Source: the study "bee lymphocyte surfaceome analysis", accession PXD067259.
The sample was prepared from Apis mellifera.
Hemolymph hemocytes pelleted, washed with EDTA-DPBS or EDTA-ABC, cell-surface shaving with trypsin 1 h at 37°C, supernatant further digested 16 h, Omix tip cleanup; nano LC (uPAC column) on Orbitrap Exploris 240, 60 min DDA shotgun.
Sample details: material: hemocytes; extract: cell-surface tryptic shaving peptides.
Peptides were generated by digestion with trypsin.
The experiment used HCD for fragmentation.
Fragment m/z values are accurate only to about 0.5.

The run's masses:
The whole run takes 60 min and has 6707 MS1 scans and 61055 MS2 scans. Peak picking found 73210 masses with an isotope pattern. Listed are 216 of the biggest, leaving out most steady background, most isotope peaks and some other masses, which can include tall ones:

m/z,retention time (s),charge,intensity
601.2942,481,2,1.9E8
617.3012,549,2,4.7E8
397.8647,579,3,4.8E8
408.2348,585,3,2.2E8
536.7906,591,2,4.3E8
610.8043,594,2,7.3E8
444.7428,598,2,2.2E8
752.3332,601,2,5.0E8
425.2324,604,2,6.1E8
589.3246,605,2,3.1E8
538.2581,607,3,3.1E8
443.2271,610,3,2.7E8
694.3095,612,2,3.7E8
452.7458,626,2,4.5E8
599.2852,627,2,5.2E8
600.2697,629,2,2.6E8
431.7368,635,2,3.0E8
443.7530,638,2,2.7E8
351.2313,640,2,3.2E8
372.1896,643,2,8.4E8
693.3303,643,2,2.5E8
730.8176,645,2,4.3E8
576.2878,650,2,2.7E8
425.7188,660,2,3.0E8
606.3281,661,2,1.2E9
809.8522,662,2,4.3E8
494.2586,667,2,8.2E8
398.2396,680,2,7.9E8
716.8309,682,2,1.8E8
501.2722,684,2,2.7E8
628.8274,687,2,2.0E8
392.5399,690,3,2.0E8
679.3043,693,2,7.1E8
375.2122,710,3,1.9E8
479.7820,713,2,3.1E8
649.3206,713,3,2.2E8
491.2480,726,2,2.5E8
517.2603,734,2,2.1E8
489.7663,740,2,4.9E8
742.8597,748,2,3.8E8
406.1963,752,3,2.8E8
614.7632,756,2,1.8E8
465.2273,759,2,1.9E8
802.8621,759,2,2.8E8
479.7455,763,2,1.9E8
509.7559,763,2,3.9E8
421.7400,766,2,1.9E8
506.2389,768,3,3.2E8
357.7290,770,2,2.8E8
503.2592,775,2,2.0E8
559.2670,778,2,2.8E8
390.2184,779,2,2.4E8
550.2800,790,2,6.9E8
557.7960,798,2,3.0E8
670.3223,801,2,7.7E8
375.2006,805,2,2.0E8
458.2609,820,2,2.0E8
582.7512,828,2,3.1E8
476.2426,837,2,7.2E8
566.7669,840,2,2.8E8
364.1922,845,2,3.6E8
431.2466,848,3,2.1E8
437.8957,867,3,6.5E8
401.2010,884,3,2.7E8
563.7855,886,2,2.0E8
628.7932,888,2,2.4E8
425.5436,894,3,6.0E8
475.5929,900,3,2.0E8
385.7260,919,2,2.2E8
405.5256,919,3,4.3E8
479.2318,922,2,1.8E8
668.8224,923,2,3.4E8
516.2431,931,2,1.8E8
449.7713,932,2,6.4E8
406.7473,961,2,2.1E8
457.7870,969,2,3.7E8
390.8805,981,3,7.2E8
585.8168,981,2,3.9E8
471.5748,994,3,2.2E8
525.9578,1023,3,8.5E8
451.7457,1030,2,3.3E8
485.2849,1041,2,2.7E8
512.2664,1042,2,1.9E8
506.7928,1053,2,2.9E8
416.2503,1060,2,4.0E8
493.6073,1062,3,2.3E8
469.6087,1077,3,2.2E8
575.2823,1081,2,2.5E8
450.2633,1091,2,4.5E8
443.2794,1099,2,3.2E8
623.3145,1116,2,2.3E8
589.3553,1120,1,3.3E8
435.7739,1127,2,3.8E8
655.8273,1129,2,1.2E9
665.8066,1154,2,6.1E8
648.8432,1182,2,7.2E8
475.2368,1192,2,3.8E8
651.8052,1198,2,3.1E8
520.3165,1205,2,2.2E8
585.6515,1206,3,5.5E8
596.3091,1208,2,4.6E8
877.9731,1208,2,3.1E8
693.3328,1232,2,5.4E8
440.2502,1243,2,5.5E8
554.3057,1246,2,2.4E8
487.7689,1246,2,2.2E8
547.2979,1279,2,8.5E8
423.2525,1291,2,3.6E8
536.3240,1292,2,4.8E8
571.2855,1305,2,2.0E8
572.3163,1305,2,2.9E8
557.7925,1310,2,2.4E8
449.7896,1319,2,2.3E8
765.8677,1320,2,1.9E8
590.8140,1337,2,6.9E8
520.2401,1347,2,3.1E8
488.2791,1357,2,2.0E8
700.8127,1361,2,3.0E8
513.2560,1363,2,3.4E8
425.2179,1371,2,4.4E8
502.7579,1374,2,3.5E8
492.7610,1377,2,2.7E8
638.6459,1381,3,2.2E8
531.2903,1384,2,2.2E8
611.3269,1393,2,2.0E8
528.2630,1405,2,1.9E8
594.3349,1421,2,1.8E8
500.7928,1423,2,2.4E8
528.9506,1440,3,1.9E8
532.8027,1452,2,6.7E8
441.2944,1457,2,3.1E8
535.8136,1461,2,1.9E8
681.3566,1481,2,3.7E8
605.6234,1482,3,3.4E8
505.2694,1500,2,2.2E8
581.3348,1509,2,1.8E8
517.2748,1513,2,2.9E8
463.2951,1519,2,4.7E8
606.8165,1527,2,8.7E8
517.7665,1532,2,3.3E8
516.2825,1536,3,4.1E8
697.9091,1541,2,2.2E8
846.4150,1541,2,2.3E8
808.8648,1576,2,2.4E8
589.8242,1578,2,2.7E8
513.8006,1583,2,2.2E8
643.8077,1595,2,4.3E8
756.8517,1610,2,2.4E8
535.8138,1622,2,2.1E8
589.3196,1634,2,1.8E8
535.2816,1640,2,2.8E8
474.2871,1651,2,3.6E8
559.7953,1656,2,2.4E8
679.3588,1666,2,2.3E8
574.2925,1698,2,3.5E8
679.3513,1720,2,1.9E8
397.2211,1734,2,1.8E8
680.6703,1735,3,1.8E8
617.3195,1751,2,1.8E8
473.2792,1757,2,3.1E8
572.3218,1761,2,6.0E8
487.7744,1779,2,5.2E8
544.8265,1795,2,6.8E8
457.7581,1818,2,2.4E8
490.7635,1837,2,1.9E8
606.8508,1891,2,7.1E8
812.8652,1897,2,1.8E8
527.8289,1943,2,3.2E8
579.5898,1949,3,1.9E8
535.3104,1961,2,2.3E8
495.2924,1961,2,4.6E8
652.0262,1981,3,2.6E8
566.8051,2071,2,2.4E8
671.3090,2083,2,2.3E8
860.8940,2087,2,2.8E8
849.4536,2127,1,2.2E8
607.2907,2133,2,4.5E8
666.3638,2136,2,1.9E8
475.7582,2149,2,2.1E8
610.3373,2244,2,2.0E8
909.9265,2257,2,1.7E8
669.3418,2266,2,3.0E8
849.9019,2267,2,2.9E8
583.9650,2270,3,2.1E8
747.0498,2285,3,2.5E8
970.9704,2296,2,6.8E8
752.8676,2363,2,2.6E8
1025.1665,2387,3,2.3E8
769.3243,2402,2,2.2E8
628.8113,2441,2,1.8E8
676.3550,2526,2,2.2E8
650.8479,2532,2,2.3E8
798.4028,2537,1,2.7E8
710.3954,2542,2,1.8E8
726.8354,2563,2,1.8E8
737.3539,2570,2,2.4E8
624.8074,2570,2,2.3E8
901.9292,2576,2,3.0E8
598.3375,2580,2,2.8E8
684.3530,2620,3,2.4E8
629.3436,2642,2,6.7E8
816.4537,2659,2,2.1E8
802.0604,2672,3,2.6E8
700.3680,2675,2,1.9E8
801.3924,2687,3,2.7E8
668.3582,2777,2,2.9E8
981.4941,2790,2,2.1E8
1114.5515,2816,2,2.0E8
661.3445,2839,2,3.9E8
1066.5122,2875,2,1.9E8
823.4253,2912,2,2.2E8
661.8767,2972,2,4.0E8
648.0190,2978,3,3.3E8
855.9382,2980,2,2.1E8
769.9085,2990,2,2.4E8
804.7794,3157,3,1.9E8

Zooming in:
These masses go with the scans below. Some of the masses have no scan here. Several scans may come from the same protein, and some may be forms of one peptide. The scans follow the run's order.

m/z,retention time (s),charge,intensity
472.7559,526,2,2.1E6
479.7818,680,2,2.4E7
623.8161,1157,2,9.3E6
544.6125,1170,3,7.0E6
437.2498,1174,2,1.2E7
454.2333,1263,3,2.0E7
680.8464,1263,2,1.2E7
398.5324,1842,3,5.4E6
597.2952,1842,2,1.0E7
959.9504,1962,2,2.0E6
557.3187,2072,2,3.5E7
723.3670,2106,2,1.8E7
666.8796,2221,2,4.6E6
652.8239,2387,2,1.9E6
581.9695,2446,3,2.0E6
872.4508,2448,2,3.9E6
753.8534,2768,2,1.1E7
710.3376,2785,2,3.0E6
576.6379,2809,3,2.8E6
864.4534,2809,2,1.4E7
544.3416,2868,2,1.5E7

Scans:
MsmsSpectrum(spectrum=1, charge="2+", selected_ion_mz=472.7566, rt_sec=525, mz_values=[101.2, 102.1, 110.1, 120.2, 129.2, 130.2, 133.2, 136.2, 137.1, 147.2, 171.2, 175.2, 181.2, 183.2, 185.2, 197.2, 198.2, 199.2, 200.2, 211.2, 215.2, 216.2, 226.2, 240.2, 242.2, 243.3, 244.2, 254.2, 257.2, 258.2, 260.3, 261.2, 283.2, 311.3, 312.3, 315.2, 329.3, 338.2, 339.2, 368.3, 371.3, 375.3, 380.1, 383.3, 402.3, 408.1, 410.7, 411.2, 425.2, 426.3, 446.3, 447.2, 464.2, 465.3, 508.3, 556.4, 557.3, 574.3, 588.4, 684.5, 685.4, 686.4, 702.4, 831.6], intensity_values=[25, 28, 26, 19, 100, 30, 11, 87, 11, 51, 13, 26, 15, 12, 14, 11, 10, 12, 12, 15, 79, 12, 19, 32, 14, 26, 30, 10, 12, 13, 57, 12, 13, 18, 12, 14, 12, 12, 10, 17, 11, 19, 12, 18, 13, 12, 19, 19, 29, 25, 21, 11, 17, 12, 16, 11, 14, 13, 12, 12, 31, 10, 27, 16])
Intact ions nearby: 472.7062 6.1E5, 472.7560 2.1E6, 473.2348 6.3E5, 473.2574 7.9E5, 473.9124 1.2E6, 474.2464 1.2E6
Matched peaks:
129.2	y1-H2O
215.2	a2
260.3	y2
147.2	y1
685.4	b6
702.4	y6
243.3	b2 or y2-NH3
446.3	y4
375.3	y3
831.6	y7
242.2	y2-H2O
557.3	y5-NH3
574.3	y5
556.4	y5-H2O
371.3	b3
686.4	b6 isotope
Ranked matches:
1. LEQQADLK 0.99

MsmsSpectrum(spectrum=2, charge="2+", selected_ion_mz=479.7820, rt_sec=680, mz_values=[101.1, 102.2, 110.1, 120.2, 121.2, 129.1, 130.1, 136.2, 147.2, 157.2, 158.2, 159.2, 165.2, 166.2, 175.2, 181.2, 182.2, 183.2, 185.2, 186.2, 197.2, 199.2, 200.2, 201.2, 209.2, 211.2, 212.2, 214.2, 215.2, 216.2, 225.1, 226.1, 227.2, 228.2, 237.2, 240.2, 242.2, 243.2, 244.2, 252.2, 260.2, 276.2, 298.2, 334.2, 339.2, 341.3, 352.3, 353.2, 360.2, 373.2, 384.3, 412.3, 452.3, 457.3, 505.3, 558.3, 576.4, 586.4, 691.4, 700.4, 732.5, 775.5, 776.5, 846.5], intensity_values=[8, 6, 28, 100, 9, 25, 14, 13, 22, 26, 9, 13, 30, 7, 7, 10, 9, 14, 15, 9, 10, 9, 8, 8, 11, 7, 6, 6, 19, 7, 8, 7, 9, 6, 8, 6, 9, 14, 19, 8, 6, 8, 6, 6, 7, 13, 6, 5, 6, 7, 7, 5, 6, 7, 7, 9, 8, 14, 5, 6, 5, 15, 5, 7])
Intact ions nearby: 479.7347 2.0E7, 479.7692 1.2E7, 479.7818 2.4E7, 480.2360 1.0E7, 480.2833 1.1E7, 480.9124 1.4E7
Matched peaks:
129.1	y1-H2O
147.2	y1
244.2	y2-NH3 or y4-H2O 2+
243.2	y2-H2O
341.3	b3
242.2	b2
225.1	b2-NH3
101.1	a1
373.2	y3-NH3
505.3	y4
700.4	y6-NH3
214.2	a2
Ranked matches:
1. KIVLDENK 0.50
2. DKDQVLIK 0.05
Another sequence also explains some of the peaks.

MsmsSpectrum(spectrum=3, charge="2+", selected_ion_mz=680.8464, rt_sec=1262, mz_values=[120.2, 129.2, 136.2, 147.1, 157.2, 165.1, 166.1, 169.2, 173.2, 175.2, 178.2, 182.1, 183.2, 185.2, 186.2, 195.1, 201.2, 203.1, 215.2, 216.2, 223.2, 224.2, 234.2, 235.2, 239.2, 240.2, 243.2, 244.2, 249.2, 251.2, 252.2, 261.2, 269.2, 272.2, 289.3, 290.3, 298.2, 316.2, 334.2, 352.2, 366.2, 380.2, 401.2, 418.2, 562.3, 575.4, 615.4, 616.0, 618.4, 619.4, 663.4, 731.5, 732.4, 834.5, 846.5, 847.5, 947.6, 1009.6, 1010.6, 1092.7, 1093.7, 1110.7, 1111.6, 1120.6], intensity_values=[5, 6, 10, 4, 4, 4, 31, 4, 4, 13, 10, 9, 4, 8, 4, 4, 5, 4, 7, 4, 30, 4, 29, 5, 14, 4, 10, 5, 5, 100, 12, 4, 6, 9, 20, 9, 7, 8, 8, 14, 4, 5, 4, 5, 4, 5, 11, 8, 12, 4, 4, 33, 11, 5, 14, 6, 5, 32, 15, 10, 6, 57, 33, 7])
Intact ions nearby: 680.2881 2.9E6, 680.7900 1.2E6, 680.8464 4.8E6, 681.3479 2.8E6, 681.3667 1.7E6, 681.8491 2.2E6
Matched peaks:
251.2	b2
1110.7	y9
731.5	y6
1111.6	y9 isotope
1009.6	y8
223.2	a2
234.2	b2-NH3
289.3	y2
1010.6	y8 isotope
846.5	y7
352.2	b3
175.2	y1
618.4	y5
615.4	y10-H2O 2+
732.4	y6 isotope
1092.7	y9-H2O
136.2	immonium Y
272.2	y2-NH3
847.5	y7 isotope
418.2	y3
401.2	y3-NH3
619.4	y5 isotope
157.2	y1-H2O
Ranked matches:
1. LHTYDLSIENR 0.99

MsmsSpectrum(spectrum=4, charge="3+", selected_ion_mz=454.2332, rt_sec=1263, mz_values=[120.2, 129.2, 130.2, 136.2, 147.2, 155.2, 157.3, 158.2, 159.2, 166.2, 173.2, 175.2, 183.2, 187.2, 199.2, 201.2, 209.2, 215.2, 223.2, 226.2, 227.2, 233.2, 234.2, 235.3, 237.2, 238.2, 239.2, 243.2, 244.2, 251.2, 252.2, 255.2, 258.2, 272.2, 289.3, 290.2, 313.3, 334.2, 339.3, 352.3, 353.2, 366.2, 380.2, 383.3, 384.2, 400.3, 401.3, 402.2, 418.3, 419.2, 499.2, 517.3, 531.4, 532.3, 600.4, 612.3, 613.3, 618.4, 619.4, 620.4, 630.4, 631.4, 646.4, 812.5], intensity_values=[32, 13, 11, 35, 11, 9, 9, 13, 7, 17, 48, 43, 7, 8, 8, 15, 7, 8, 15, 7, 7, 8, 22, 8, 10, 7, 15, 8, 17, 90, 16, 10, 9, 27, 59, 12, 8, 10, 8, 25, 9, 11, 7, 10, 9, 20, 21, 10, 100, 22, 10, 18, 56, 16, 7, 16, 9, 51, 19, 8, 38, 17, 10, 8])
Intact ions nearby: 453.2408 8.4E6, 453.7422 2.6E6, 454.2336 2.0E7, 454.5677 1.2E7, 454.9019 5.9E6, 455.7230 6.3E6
Same neutral mass as scan 3, at another charge and at about the same time. Recurring here: scan 3's b2, b3, y1, y2, y3 and y5.
Matched peaks:
418.3	y3
251.2	b2
289.3	y2
531.4	y4
618.4	y5
175.2	y1
630.4	b5
136.2	immonium Y
272.2	y2-NH3
352.3	b3
419.2	y3 isotope
400.3	y3-H2O
619.4	y5 isotope
631.4	b5 isotope
532.3	y4 isotope
223.2	a2
366.2	y6 2+
334.2	b3-H2O
258.2	b4 2+
353.2	b3 isotope
233.2	b2-H2O
812.5	b7-H2O
600.4	y5-H2O
Ranked matches:
1. LHTYDLSIENR 0.99

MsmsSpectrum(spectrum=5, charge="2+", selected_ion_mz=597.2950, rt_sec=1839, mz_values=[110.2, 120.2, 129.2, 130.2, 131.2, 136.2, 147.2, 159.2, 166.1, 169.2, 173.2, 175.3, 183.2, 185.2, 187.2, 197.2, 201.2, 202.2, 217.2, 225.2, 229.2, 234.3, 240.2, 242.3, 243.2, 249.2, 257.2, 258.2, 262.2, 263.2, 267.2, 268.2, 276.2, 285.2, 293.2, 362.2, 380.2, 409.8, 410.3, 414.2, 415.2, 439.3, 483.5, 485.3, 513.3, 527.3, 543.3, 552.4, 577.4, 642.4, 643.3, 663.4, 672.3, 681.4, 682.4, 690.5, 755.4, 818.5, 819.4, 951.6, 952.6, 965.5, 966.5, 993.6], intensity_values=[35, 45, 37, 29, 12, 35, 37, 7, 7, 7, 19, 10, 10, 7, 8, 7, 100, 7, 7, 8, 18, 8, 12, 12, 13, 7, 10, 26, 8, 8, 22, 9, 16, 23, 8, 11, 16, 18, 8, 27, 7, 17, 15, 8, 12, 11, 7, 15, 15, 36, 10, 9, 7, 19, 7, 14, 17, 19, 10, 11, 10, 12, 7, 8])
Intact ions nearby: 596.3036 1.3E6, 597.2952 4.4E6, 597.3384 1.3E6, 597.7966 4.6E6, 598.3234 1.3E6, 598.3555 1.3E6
Matched peaks:
201.2	a2
120.2	immonium F
147.2	y1
129.2	y1-H2O
642.4	b5
110.2	immonium H
136.2	immonium Y
258.2	y2-H2O
818.5	y6
681.4	y5
229.2	b2
409.8	y6 2+
755.4	b6
439.3	y3
276.2	y2
483.5	y7 2+
552.4	y4
513.3	b4
965.5	y7
819.4	y6 isotope
257.2	b4 2+
643.3	b5 isotope
663.4	y5-H2O
485.3	a4
682.4	y5 isotope
966.5	y7 isotope
Ranked matches:
1. DIFHEIYEK 0.99

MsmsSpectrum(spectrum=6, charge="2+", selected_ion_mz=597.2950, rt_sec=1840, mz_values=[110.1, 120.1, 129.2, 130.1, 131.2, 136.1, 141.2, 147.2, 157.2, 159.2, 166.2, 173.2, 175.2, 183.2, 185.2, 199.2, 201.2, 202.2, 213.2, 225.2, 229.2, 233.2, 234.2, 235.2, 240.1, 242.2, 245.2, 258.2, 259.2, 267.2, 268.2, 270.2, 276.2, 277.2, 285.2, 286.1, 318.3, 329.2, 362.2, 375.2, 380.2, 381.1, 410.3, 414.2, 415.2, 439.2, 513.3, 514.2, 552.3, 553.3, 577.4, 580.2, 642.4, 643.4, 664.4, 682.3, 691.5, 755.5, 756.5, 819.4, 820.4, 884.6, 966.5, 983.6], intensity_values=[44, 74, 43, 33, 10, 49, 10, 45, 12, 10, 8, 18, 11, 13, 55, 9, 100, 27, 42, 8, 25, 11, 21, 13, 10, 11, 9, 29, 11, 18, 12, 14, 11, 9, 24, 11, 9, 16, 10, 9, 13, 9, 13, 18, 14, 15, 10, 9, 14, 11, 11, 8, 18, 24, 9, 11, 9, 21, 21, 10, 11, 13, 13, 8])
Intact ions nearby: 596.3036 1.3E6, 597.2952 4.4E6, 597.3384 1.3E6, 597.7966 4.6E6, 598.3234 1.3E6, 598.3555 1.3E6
The same precursor as scan 5 and at about the same time. The peaks in common include scan 5's b2, b4, b5, b6, y1, y2, y3 and y4.
Matched peaks:
201.2	a2
120.1	immonium F
136.1	immonium Y
147.2	y1
110.1	immonium H
129.2	y1-H2O
258.2	y2-H2O
229.2	b2
755.5	b6
642.4	b5
439.2	y3
552.3	y4
276.2	y2
513.3	b4
664.4	y5-NH3
Ranked matches:
1. DIFHEIYEK 0.99

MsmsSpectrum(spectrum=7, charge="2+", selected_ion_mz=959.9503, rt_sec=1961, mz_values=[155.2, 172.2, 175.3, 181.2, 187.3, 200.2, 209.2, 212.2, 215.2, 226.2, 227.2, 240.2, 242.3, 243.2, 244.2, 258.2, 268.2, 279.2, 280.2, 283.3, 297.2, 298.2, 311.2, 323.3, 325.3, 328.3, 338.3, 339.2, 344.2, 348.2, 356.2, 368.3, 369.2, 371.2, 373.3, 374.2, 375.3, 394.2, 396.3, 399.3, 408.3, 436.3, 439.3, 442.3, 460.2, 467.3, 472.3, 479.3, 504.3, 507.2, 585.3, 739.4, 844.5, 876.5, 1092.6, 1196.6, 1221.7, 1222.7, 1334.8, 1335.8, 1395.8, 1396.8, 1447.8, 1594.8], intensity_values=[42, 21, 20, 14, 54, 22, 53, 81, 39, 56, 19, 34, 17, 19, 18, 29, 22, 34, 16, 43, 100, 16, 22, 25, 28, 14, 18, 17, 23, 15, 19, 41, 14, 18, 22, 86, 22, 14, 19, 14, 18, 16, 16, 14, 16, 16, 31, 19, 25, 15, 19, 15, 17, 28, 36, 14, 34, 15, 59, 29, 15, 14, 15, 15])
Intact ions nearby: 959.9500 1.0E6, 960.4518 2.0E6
Matched peaks:
297.2	a4
374.2	y3
212.2	b3
155.2	b2
368.3	a5
325.3	b4
375.3	y3 isotope
356.2	y3-H2O
396.3	b5
507.2	b6-NH3
1395.8	y12
1594.8	y14
1396.8	y12 isotope
1196.6	y10
Ranked matches:
1. GPGIAQAQYNTDESIHAF 0.80

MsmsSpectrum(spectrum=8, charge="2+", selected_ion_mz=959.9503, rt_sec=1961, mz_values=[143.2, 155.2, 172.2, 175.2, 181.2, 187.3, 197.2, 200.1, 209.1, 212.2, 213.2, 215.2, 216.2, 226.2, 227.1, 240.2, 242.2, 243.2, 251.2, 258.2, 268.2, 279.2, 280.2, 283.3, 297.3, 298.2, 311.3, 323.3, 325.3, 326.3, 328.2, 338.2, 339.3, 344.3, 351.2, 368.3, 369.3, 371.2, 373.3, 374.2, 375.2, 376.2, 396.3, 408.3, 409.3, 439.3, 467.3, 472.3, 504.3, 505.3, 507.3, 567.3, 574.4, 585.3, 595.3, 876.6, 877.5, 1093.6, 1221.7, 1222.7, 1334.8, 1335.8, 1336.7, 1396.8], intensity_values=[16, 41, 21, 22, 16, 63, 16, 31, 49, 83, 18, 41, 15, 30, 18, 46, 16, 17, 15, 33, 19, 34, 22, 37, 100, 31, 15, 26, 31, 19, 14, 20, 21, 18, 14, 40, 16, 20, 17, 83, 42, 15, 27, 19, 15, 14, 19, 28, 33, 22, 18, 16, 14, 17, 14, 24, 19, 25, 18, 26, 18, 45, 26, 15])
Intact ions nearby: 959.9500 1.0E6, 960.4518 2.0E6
Matched peaks:
297.3	a4
212.2	b3
374.2	y3
155.2	b2
368.3	a5
325.3	b4
396.3	b5
507.3	b6-NH3
567.3	a7
595.3	b7
574.4	y5
Ranked matches:
1. GPGIAQAQYNTDESIHAF 0.80

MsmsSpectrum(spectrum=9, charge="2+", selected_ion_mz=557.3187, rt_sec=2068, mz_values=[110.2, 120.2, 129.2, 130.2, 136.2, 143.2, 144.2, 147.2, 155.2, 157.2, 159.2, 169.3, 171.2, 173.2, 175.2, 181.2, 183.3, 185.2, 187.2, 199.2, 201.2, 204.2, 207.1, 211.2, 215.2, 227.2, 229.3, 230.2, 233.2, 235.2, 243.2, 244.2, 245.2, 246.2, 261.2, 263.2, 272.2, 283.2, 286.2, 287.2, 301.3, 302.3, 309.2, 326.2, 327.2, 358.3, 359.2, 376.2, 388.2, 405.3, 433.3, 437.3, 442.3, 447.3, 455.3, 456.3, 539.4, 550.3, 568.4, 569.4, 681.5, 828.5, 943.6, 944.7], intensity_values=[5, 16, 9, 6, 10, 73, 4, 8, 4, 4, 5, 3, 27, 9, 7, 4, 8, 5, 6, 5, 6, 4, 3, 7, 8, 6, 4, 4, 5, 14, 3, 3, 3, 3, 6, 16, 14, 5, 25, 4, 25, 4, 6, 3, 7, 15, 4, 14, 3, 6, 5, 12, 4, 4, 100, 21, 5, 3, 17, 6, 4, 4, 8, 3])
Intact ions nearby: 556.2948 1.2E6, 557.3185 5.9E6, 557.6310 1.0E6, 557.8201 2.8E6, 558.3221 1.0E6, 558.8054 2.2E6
Matched peaks:
455.3	y5
143.2	a2
171.2	b2
286.2	b3
301.3	y3
456.3	y5 isotope
568.4	y6
120.2	immonium F
358.3	y4
437.3	y5-H2O
129.2	y1-H2O
147.2	y1
943.6	y9
405.3	a4
187.2	y2-NH3
569.4	y6 isotope
283.2	y3-H2O
433.3	b4
681.5	y7
359.2	y4 isotope
828.5	y8
204.2	y2
944.7	y9 isotope
Ranked matches:
1. AVDFIIPGPGK 0.99

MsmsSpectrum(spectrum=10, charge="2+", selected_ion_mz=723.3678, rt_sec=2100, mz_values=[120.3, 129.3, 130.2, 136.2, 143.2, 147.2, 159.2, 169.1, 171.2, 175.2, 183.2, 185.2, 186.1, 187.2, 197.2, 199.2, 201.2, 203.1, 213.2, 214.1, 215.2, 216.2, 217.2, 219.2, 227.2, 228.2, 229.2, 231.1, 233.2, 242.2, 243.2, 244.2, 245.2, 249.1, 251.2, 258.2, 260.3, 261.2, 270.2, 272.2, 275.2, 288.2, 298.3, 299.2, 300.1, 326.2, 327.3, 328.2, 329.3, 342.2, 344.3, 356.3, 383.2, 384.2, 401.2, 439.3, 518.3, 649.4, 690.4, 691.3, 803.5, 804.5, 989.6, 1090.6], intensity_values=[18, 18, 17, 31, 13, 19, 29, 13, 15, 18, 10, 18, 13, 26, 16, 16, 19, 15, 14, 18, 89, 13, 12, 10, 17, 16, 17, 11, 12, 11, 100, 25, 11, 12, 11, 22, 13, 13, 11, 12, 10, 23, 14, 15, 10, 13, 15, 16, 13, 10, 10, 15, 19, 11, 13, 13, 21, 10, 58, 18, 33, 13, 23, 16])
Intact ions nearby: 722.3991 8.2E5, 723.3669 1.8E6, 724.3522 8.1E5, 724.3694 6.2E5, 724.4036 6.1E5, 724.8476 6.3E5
Matched peaks:
243.2	b2
215.2	a2
690.4	y6
803.5	y7
159.2	immonium W
989.6	y8
258.2	y2-NH3
518.3	y4
147.2	y1
691.3	y6 isotope
1090.6	y9
328.2	a3
356.3	b3
439.3	b4-H2O
804.5	y7 isotope
275.2	y2
Ranked matches:
1. LEITWIGDNEQK 0.99

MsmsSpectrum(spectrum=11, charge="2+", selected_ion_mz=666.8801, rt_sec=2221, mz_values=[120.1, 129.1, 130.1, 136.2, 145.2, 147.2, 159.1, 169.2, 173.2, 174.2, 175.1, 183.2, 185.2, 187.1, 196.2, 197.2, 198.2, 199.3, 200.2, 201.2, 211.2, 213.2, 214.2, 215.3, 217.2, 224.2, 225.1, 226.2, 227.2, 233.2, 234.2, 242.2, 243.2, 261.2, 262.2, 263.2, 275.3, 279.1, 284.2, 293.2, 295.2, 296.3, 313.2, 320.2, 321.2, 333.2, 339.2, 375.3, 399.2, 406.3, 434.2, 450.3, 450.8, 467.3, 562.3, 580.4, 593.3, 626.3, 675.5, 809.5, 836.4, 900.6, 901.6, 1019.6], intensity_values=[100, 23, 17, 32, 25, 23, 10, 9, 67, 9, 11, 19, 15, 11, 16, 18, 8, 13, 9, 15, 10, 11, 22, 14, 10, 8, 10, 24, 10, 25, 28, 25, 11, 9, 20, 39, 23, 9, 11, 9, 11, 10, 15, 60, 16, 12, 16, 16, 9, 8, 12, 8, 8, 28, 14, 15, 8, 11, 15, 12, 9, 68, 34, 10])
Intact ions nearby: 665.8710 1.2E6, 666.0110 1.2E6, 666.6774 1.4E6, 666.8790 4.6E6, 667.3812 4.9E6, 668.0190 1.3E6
Matched peaks:
120.1	immonium F
900.6	y8
173.2	b2
320.2	b3
901.6	y8 isotope
234.2	y2
145.2	a2
147.2	y1
129.1	y1-H2O
321.2	y3
675.5	y6
562.3	y5
434.2	y4
217.2	y2-NH3
450.8	y8 2+
Ranked matches:
1. TAFIPQIQISSK 0.99

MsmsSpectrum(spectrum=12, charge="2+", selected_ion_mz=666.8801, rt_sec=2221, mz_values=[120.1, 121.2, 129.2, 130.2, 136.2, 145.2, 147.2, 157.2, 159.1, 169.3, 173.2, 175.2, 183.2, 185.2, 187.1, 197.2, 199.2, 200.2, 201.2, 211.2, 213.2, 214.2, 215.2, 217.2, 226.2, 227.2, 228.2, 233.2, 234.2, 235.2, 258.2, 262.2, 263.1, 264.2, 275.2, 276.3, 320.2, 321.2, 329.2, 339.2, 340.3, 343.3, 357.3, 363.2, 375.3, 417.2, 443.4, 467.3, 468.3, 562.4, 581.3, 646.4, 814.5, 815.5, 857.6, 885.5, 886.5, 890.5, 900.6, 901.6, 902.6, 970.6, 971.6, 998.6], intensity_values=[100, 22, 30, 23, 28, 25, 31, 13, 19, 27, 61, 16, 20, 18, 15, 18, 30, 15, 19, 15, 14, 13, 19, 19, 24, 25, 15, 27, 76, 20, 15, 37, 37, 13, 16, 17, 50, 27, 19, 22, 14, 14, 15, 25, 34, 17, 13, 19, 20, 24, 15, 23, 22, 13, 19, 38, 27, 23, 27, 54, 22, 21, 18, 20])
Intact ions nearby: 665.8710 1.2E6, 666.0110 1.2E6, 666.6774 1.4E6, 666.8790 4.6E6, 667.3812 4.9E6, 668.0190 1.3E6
Same precursor as scan 11 and at about the same time. Recurring here: scan 11's b2, b3, y1, y2, y3, y5 and y8.
Matched peaks:
120.1	immonium F
234.2	y2
173.2	b2
320.2	b3
147.2	y1
129.2	y1-H2O
321.2	y3
900.6	y8
145.2	a2
562.4	y5
417.2	y4-NH3
Ranked matches:
1. TAFIPQIQISSK 0.99

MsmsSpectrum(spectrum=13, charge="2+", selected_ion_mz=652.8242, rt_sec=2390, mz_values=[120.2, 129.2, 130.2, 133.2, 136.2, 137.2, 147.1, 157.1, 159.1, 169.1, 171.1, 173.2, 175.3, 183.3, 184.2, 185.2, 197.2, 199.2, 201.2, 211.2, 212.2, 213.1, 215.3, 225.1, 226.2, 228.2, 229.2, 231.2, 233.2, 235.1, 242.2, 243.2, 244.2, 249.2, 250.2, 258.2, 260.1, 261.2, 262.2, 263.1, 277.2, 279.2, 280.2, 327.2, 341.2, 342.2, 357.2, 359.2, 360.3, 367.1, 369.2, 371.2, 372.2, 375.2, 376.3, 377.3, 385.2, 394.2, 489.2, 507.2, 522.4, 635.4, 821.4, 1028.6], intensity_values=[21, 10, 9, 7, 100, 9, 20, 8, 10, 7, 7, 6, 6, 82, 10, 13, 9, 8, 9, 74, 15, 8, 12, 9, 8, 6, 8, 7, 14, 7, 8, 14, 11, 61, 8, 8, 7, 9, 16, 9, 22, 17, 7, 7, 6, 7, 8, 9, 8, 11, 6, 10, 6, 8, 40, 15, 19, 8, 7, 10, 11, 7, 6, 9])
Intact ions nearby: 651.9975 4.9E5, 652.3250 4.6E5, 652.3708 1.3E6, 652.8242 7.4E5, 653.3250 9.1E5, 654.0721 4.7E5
Matched peaks:
249.2	a2
277.2	b2
120.2	immonium F
147.1	y1
262.2	y2
522.4	y4
507.2	b4
129.2	y1-H2O
1028.6	y8
357.2	y3-H2O
375.2	y3
489.2	b4-H2O
260.1	b2-NH3
Ranked matches:
1. YLETFEFIDK 0.99

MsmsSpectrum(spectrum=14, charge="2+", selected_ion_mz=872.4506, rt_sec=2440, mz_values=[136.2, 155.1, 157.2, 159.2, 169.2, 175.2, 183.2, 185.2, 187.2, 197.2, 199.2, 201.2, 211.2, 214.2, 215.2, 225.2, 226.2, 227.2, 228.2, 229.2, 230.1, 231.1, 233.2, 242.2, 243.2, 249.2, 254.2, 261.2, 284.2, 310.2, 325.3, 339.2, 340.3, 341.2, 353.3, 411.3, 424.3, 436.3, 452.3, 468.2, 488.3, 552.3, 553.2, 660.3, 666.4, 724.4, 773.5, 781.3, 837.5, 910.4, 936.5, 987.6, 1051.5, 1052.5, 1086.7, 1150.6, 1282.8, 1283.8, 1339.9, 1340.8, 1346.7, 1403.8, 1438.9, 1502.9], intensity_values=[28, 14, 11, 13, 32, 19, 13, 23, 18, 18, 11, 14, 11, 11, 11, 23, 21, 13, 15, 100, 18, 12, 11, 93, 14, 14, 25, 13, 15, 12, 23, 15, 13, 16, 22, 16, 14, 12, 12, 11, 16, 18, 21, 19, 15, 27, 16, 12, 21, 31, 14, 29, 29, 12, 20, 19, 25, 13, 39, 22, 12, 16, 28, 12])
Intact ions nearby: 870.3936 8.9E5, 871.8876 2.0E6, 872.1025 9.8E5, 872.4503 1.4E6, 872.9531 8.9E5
Matched peaks:
242.2	b2
1051.5	y9
724.4	y6
225.2	b2-NH3
837.5	y7
175.2	y1
1150.6	y10
552.3	y4
341.2	b3
1403.8	y13
936.5	y8
1346.7	y12
1502.9	y14
1052.5	y9 isotope
157.2	y1-H2O
214.2	a2
Ranked matches:
1. IQVGPVVDVLGDEM(+15.99)TR 0.99

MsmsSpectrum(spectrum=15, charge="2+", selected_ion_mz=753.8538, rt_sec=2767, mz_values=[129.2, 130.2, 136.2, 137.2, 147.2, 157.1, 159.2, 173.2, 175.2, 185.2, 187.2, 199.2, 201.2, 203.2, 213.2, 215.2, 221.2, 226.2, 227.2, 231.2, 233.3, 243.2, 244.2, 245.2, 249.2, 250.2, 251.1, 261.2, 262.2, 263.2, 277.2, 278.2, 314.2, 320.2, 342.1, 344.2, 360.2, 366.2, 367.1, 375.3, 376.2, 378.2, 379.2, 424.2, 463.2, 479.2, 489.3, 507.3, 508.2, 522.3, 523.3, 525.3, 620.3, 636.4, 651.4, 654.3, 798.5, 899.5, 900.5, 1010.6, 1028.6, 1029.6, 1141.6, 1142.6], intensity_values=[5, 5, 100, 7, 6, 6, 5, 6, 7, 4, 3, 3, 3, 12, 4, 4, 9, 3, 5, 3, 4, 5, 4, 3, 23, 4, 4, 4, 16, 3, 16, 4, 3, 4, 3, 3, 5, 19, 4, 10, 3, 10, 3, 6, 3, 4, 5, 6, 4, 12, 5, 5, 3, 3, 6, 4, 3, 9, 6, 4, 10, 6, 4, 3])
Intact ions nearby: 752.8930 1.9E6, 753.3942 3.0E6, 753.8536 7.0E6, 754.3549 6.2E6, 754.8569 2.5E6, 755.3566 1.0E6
Relative to scan 13, this peptide measures about 202.06 Da heavier. The peaks in common include that scan's y1, y2, y3, y4 and y8. Shifted by that mass: that scan's b2 to 479.2 (b4 here).
Matched peaks:
136.2	immonium Y
366.2	b3
262.2	y2
522.3	y4
203.2	b2
1028.6	y8
375.3	y3
899.5	y7
175.2	a2
1029.6	y8 isotope
147.2	y1
651.4	y5
900.5	y7 isotope
523.3	y4 isotope
129.2	y1-H2O
479.2	b4
185.2	b2-H2O
367.1	b3 isotope
1141.6	y9
1010.6	y8-H2O
376.2	y3 isotope
1142.6	y9 isotope
798.5	y6
Ranked matches:
1. SDYLETFEFIDK 0.99

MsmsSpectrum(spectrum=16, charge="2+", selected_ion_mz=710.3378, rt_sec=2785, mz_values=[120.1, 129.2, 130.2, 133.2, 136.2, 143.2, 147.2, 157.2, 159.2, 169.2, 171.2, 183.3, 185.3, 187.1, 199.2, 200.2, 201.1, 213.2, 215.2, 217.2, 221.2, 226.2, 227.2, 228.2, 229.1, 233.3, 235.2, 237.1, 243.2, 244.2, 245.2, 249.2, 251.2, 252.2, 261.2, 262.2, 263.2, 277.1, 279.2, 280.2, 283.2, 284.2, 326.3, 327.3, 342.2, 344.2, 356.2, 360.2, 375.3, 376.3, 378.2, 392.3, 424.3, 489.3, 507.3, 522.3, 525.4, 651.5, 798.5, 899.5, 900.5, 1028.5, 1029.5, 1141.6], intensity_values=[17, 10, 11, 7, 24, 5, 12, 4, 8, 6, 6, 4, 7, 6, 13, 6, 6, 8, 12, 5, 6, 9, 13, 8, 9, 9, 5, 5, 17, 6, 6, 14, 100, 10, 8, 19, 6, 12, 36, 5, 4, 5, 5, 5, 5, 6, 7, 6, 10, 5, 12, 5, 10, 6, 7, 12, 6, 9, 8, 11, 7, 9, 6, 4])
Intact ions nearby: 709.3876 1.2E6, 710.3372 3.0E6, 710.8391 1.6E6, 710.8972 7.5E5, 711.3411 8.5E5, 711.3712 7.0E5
Against scan 15, the neutral mass is about 87.03 Da lighter. The peaks in common include scan 15's y1, y2, y3, y4, y5, y6, y7 and y8. Shifted by that mass: scan 15's b3 to 279.2 (b2 here), b4 to 392.3 (b3 here).
Matched peaks:
251.2	a2
279.2	b2
136.2	immonium Y
262.2	y2
120.1	immonium F
522.3	y4
147.2	y1
899.5	y7
130.2	y1-NH3
375.3	y3
129.2	y1-H2O
1028.5	y8
651.5	y5
798.5	y6
261.2	b2-H2O
900.5	y7 isotope
245.2	y2-NH3
1029.5	y8 isotope
392.3	b3
326.3	y5 2+
Ranked matches:
1. DYLETFEFIDK 0.99

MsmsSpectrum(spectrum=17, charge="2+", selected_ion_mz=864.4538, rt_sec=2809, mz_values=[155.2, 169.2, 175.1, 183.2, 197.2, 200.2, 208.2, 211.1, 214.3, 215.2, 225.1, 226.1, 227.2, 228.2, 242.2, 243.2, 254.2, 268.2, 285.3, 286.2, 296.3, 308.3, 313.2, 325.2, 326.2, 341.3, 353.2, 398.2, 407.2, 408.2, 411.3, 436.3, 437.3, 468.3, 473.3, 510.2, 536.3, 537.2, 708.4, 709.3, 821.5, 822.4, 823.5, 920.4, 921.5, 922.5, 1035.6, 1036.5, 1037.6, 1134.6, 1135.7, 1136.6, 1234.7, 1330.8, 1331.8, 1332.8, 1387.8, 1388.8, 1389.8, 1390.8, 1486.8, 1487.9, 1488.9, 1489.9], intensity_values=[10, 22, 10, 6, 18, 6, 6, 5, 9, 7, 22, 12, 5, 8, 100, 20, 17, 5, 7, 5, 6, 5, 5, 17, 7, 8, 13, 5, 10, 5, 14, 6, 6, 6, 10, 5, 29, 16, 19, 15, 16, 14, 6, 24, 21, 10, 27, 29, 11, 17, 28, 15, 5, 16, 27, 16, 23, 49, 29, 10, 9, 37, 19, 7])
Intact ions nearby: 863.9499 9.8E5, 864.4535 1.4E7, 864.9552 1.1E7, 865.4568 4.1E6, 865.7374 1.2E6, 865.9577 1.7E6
Relative to scan 14, this peptide measures about 15.99 Da lighter. Shared peaks include that scan's b2, b3 and y1. Moved by the same mass: that scan's y4 to 536.3, y6 to 708.4, y7 to 821.5, y8 to 920.4, y9 to 1035.6.
Matched peaks:
242.2	b2
536.3	y4
1035.6	y9
920.4	y8
1387.8	y13
225.1	b2-NH3
708.4	y6
1134.6	y10
821.5	y7
1330.8	y12
175.1	y1
407.2	y3
214.3	a2
1486.8	y14
341.3	b3
313.2	a3
398.2	b4
Ranked matches:
1. IQVGPVVDVLGDEMTR 0.99

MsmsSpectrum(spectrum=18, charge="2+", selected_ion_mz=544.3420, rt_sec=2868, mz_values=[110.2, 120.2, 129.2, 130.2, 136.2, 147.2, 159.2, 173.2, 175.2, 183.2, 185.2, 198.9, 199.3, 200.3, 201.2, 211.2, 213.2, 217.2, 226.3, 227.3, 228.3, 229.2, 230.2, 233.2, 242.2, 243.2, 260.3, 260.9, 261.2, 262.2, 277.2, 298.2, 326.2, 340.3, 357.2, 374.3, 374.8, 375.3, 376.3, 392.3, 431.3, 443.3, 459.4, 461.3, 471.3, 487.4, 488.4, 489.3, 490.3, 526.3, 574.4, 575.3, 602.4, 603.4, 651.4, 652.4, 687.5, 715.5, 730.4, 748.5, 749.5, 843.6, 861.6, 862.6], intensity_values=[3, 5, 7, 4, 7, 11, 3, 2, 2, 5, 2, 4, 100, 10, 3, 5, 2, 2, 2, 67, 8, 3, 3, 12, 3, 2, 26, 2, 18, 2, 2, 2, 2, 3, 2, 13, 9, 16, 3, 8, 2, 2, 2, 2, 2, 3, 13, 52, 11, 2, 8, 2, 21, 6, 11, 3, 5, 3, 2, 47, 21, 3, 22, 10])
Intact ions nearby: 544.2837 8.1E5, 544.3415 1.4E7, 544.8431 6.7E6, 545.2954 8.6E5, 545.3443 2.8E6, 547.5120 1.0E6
Matched peaks:
199.3	a2
227.3	b2
748.5	y6
260.3	y2
861.6	y7
749.5	y6 isotope
375.3	y3
488.4	y4
651.4	y5
147.2	y1
862.6	y7 isotope
374.8	y6 2+
129.2	y1-H2O
136.2	immonium Y
652.4	y5 isotope
376.3	y3 isotope
242.2	y2-H2O
340.3	b3
843.6	y7-H2O
326.2	y5 2+
730.4	y6-H2O
Ranked matches:
1. LILPYLDIK 0.99

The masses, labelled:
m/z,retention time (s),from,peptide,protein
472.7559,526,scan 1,LEQQADLK,Golgi membrane protein 1 isoform X2 (A0A7M7GY93)
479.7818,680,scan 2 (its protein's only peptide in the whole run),KIVLDENK (only a guess),"DNA 3'-5' helicase (A0A7M7M152), if the peptide is right (rests on one peptide)"
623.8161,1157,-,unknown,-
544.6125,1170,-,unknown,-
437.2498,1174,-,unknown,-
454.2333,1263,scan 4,LHTYDLSIENR,Isocitrate dehydrogenase [NADP] (A0A7M7R7E3)
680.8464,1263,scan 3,LHTYDLSIENR,Isocitrate dehydrogenase [NADP] (A0A7M7R7E3)
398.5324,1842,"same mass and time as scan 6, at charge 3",DIFHEIYEK,Isocitrate dehydrogenase [NADP] (A0A7M7R7E3)
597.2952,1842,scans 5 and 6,DIFHEIYEK,Isocitrate dehydrogenase [NADP] (A0A7M7R7E3)
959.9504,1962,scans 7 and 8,GPGIAQAQYNTDESIHAF (uncertain),"Isocitrate dehydrogenase [NADP] (A0A7M7R7E3), if the peptide is right"
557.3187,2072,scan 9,AVDFIIPGPGK,Isocitrate dehydrogenase [NADP] (A0A7M7R7E3)
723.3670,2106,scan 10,LEITWIGDNEQK,Isocitrate dehydrogenase [NADP] (A0A7M7R7E3)
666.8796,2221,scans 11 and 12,TAFIPQIQISSK,Golgi membrane protein 1 isoform X2 (A0A7M7GY93)
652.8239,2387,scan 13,YLETFEFIDK,Isocitrate dehydrogenase [NADP] (A0A7M7R7E3)
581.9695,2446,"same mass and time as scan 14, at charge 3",IQVGPVVDVLGDEM(+15.99)TR,Isocitrate dehydrogenase [NADP] (A0A7M7R7E3)
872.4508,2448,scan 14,IQVGPVVDVLGDEM(+15.99)TR,Isocitrate dehydrogenase [NADP] (A0A7M7R7E3)
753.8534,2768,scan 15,SDYLETFEFIDK,Isocitrate dehydrogenase [NADP] (A0A7M7R7E3)
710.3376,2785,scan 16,DYLETFEFIDK,Isocitrate dehydrogenase [NADP] (A0A7M7R7E3)
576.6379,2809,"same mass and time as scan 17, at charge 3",IQVGPVVDVLGDEMTR,Isocitrate dehydrogenase [NADP] (A0A7M7R7E3)
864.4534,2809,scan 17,IQVGPVVDVLGDEMTR,Isocitrate dehydrogenase [NADP] (A0A7M7R7E3)
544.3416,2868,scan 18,LILPYLDIK,Isocitrate dehydrogenase [NADP] (A0A7M7R7E3)

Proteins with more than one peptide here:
- Scans 1, 11 and 12: 2 peptides of Golgi membrane protein 1 isoform X2 (726956, A0A7M7GY93). These scans cover residues 88-95 and 174-185 of its 232 residues.
- Scans 3, 4, 5, 6, 9, 10, 13, 14, 15, 16, 17 and 18: 9 peptides of Isocitrate dehydrogenase [NADP] (LOC551276, A0A7M7R7E3). These scans cover residues 63-78, 88-107, 199-221, 281-289 and 445-456 of its 468 residues. Scans 7 and 8 may belong here too.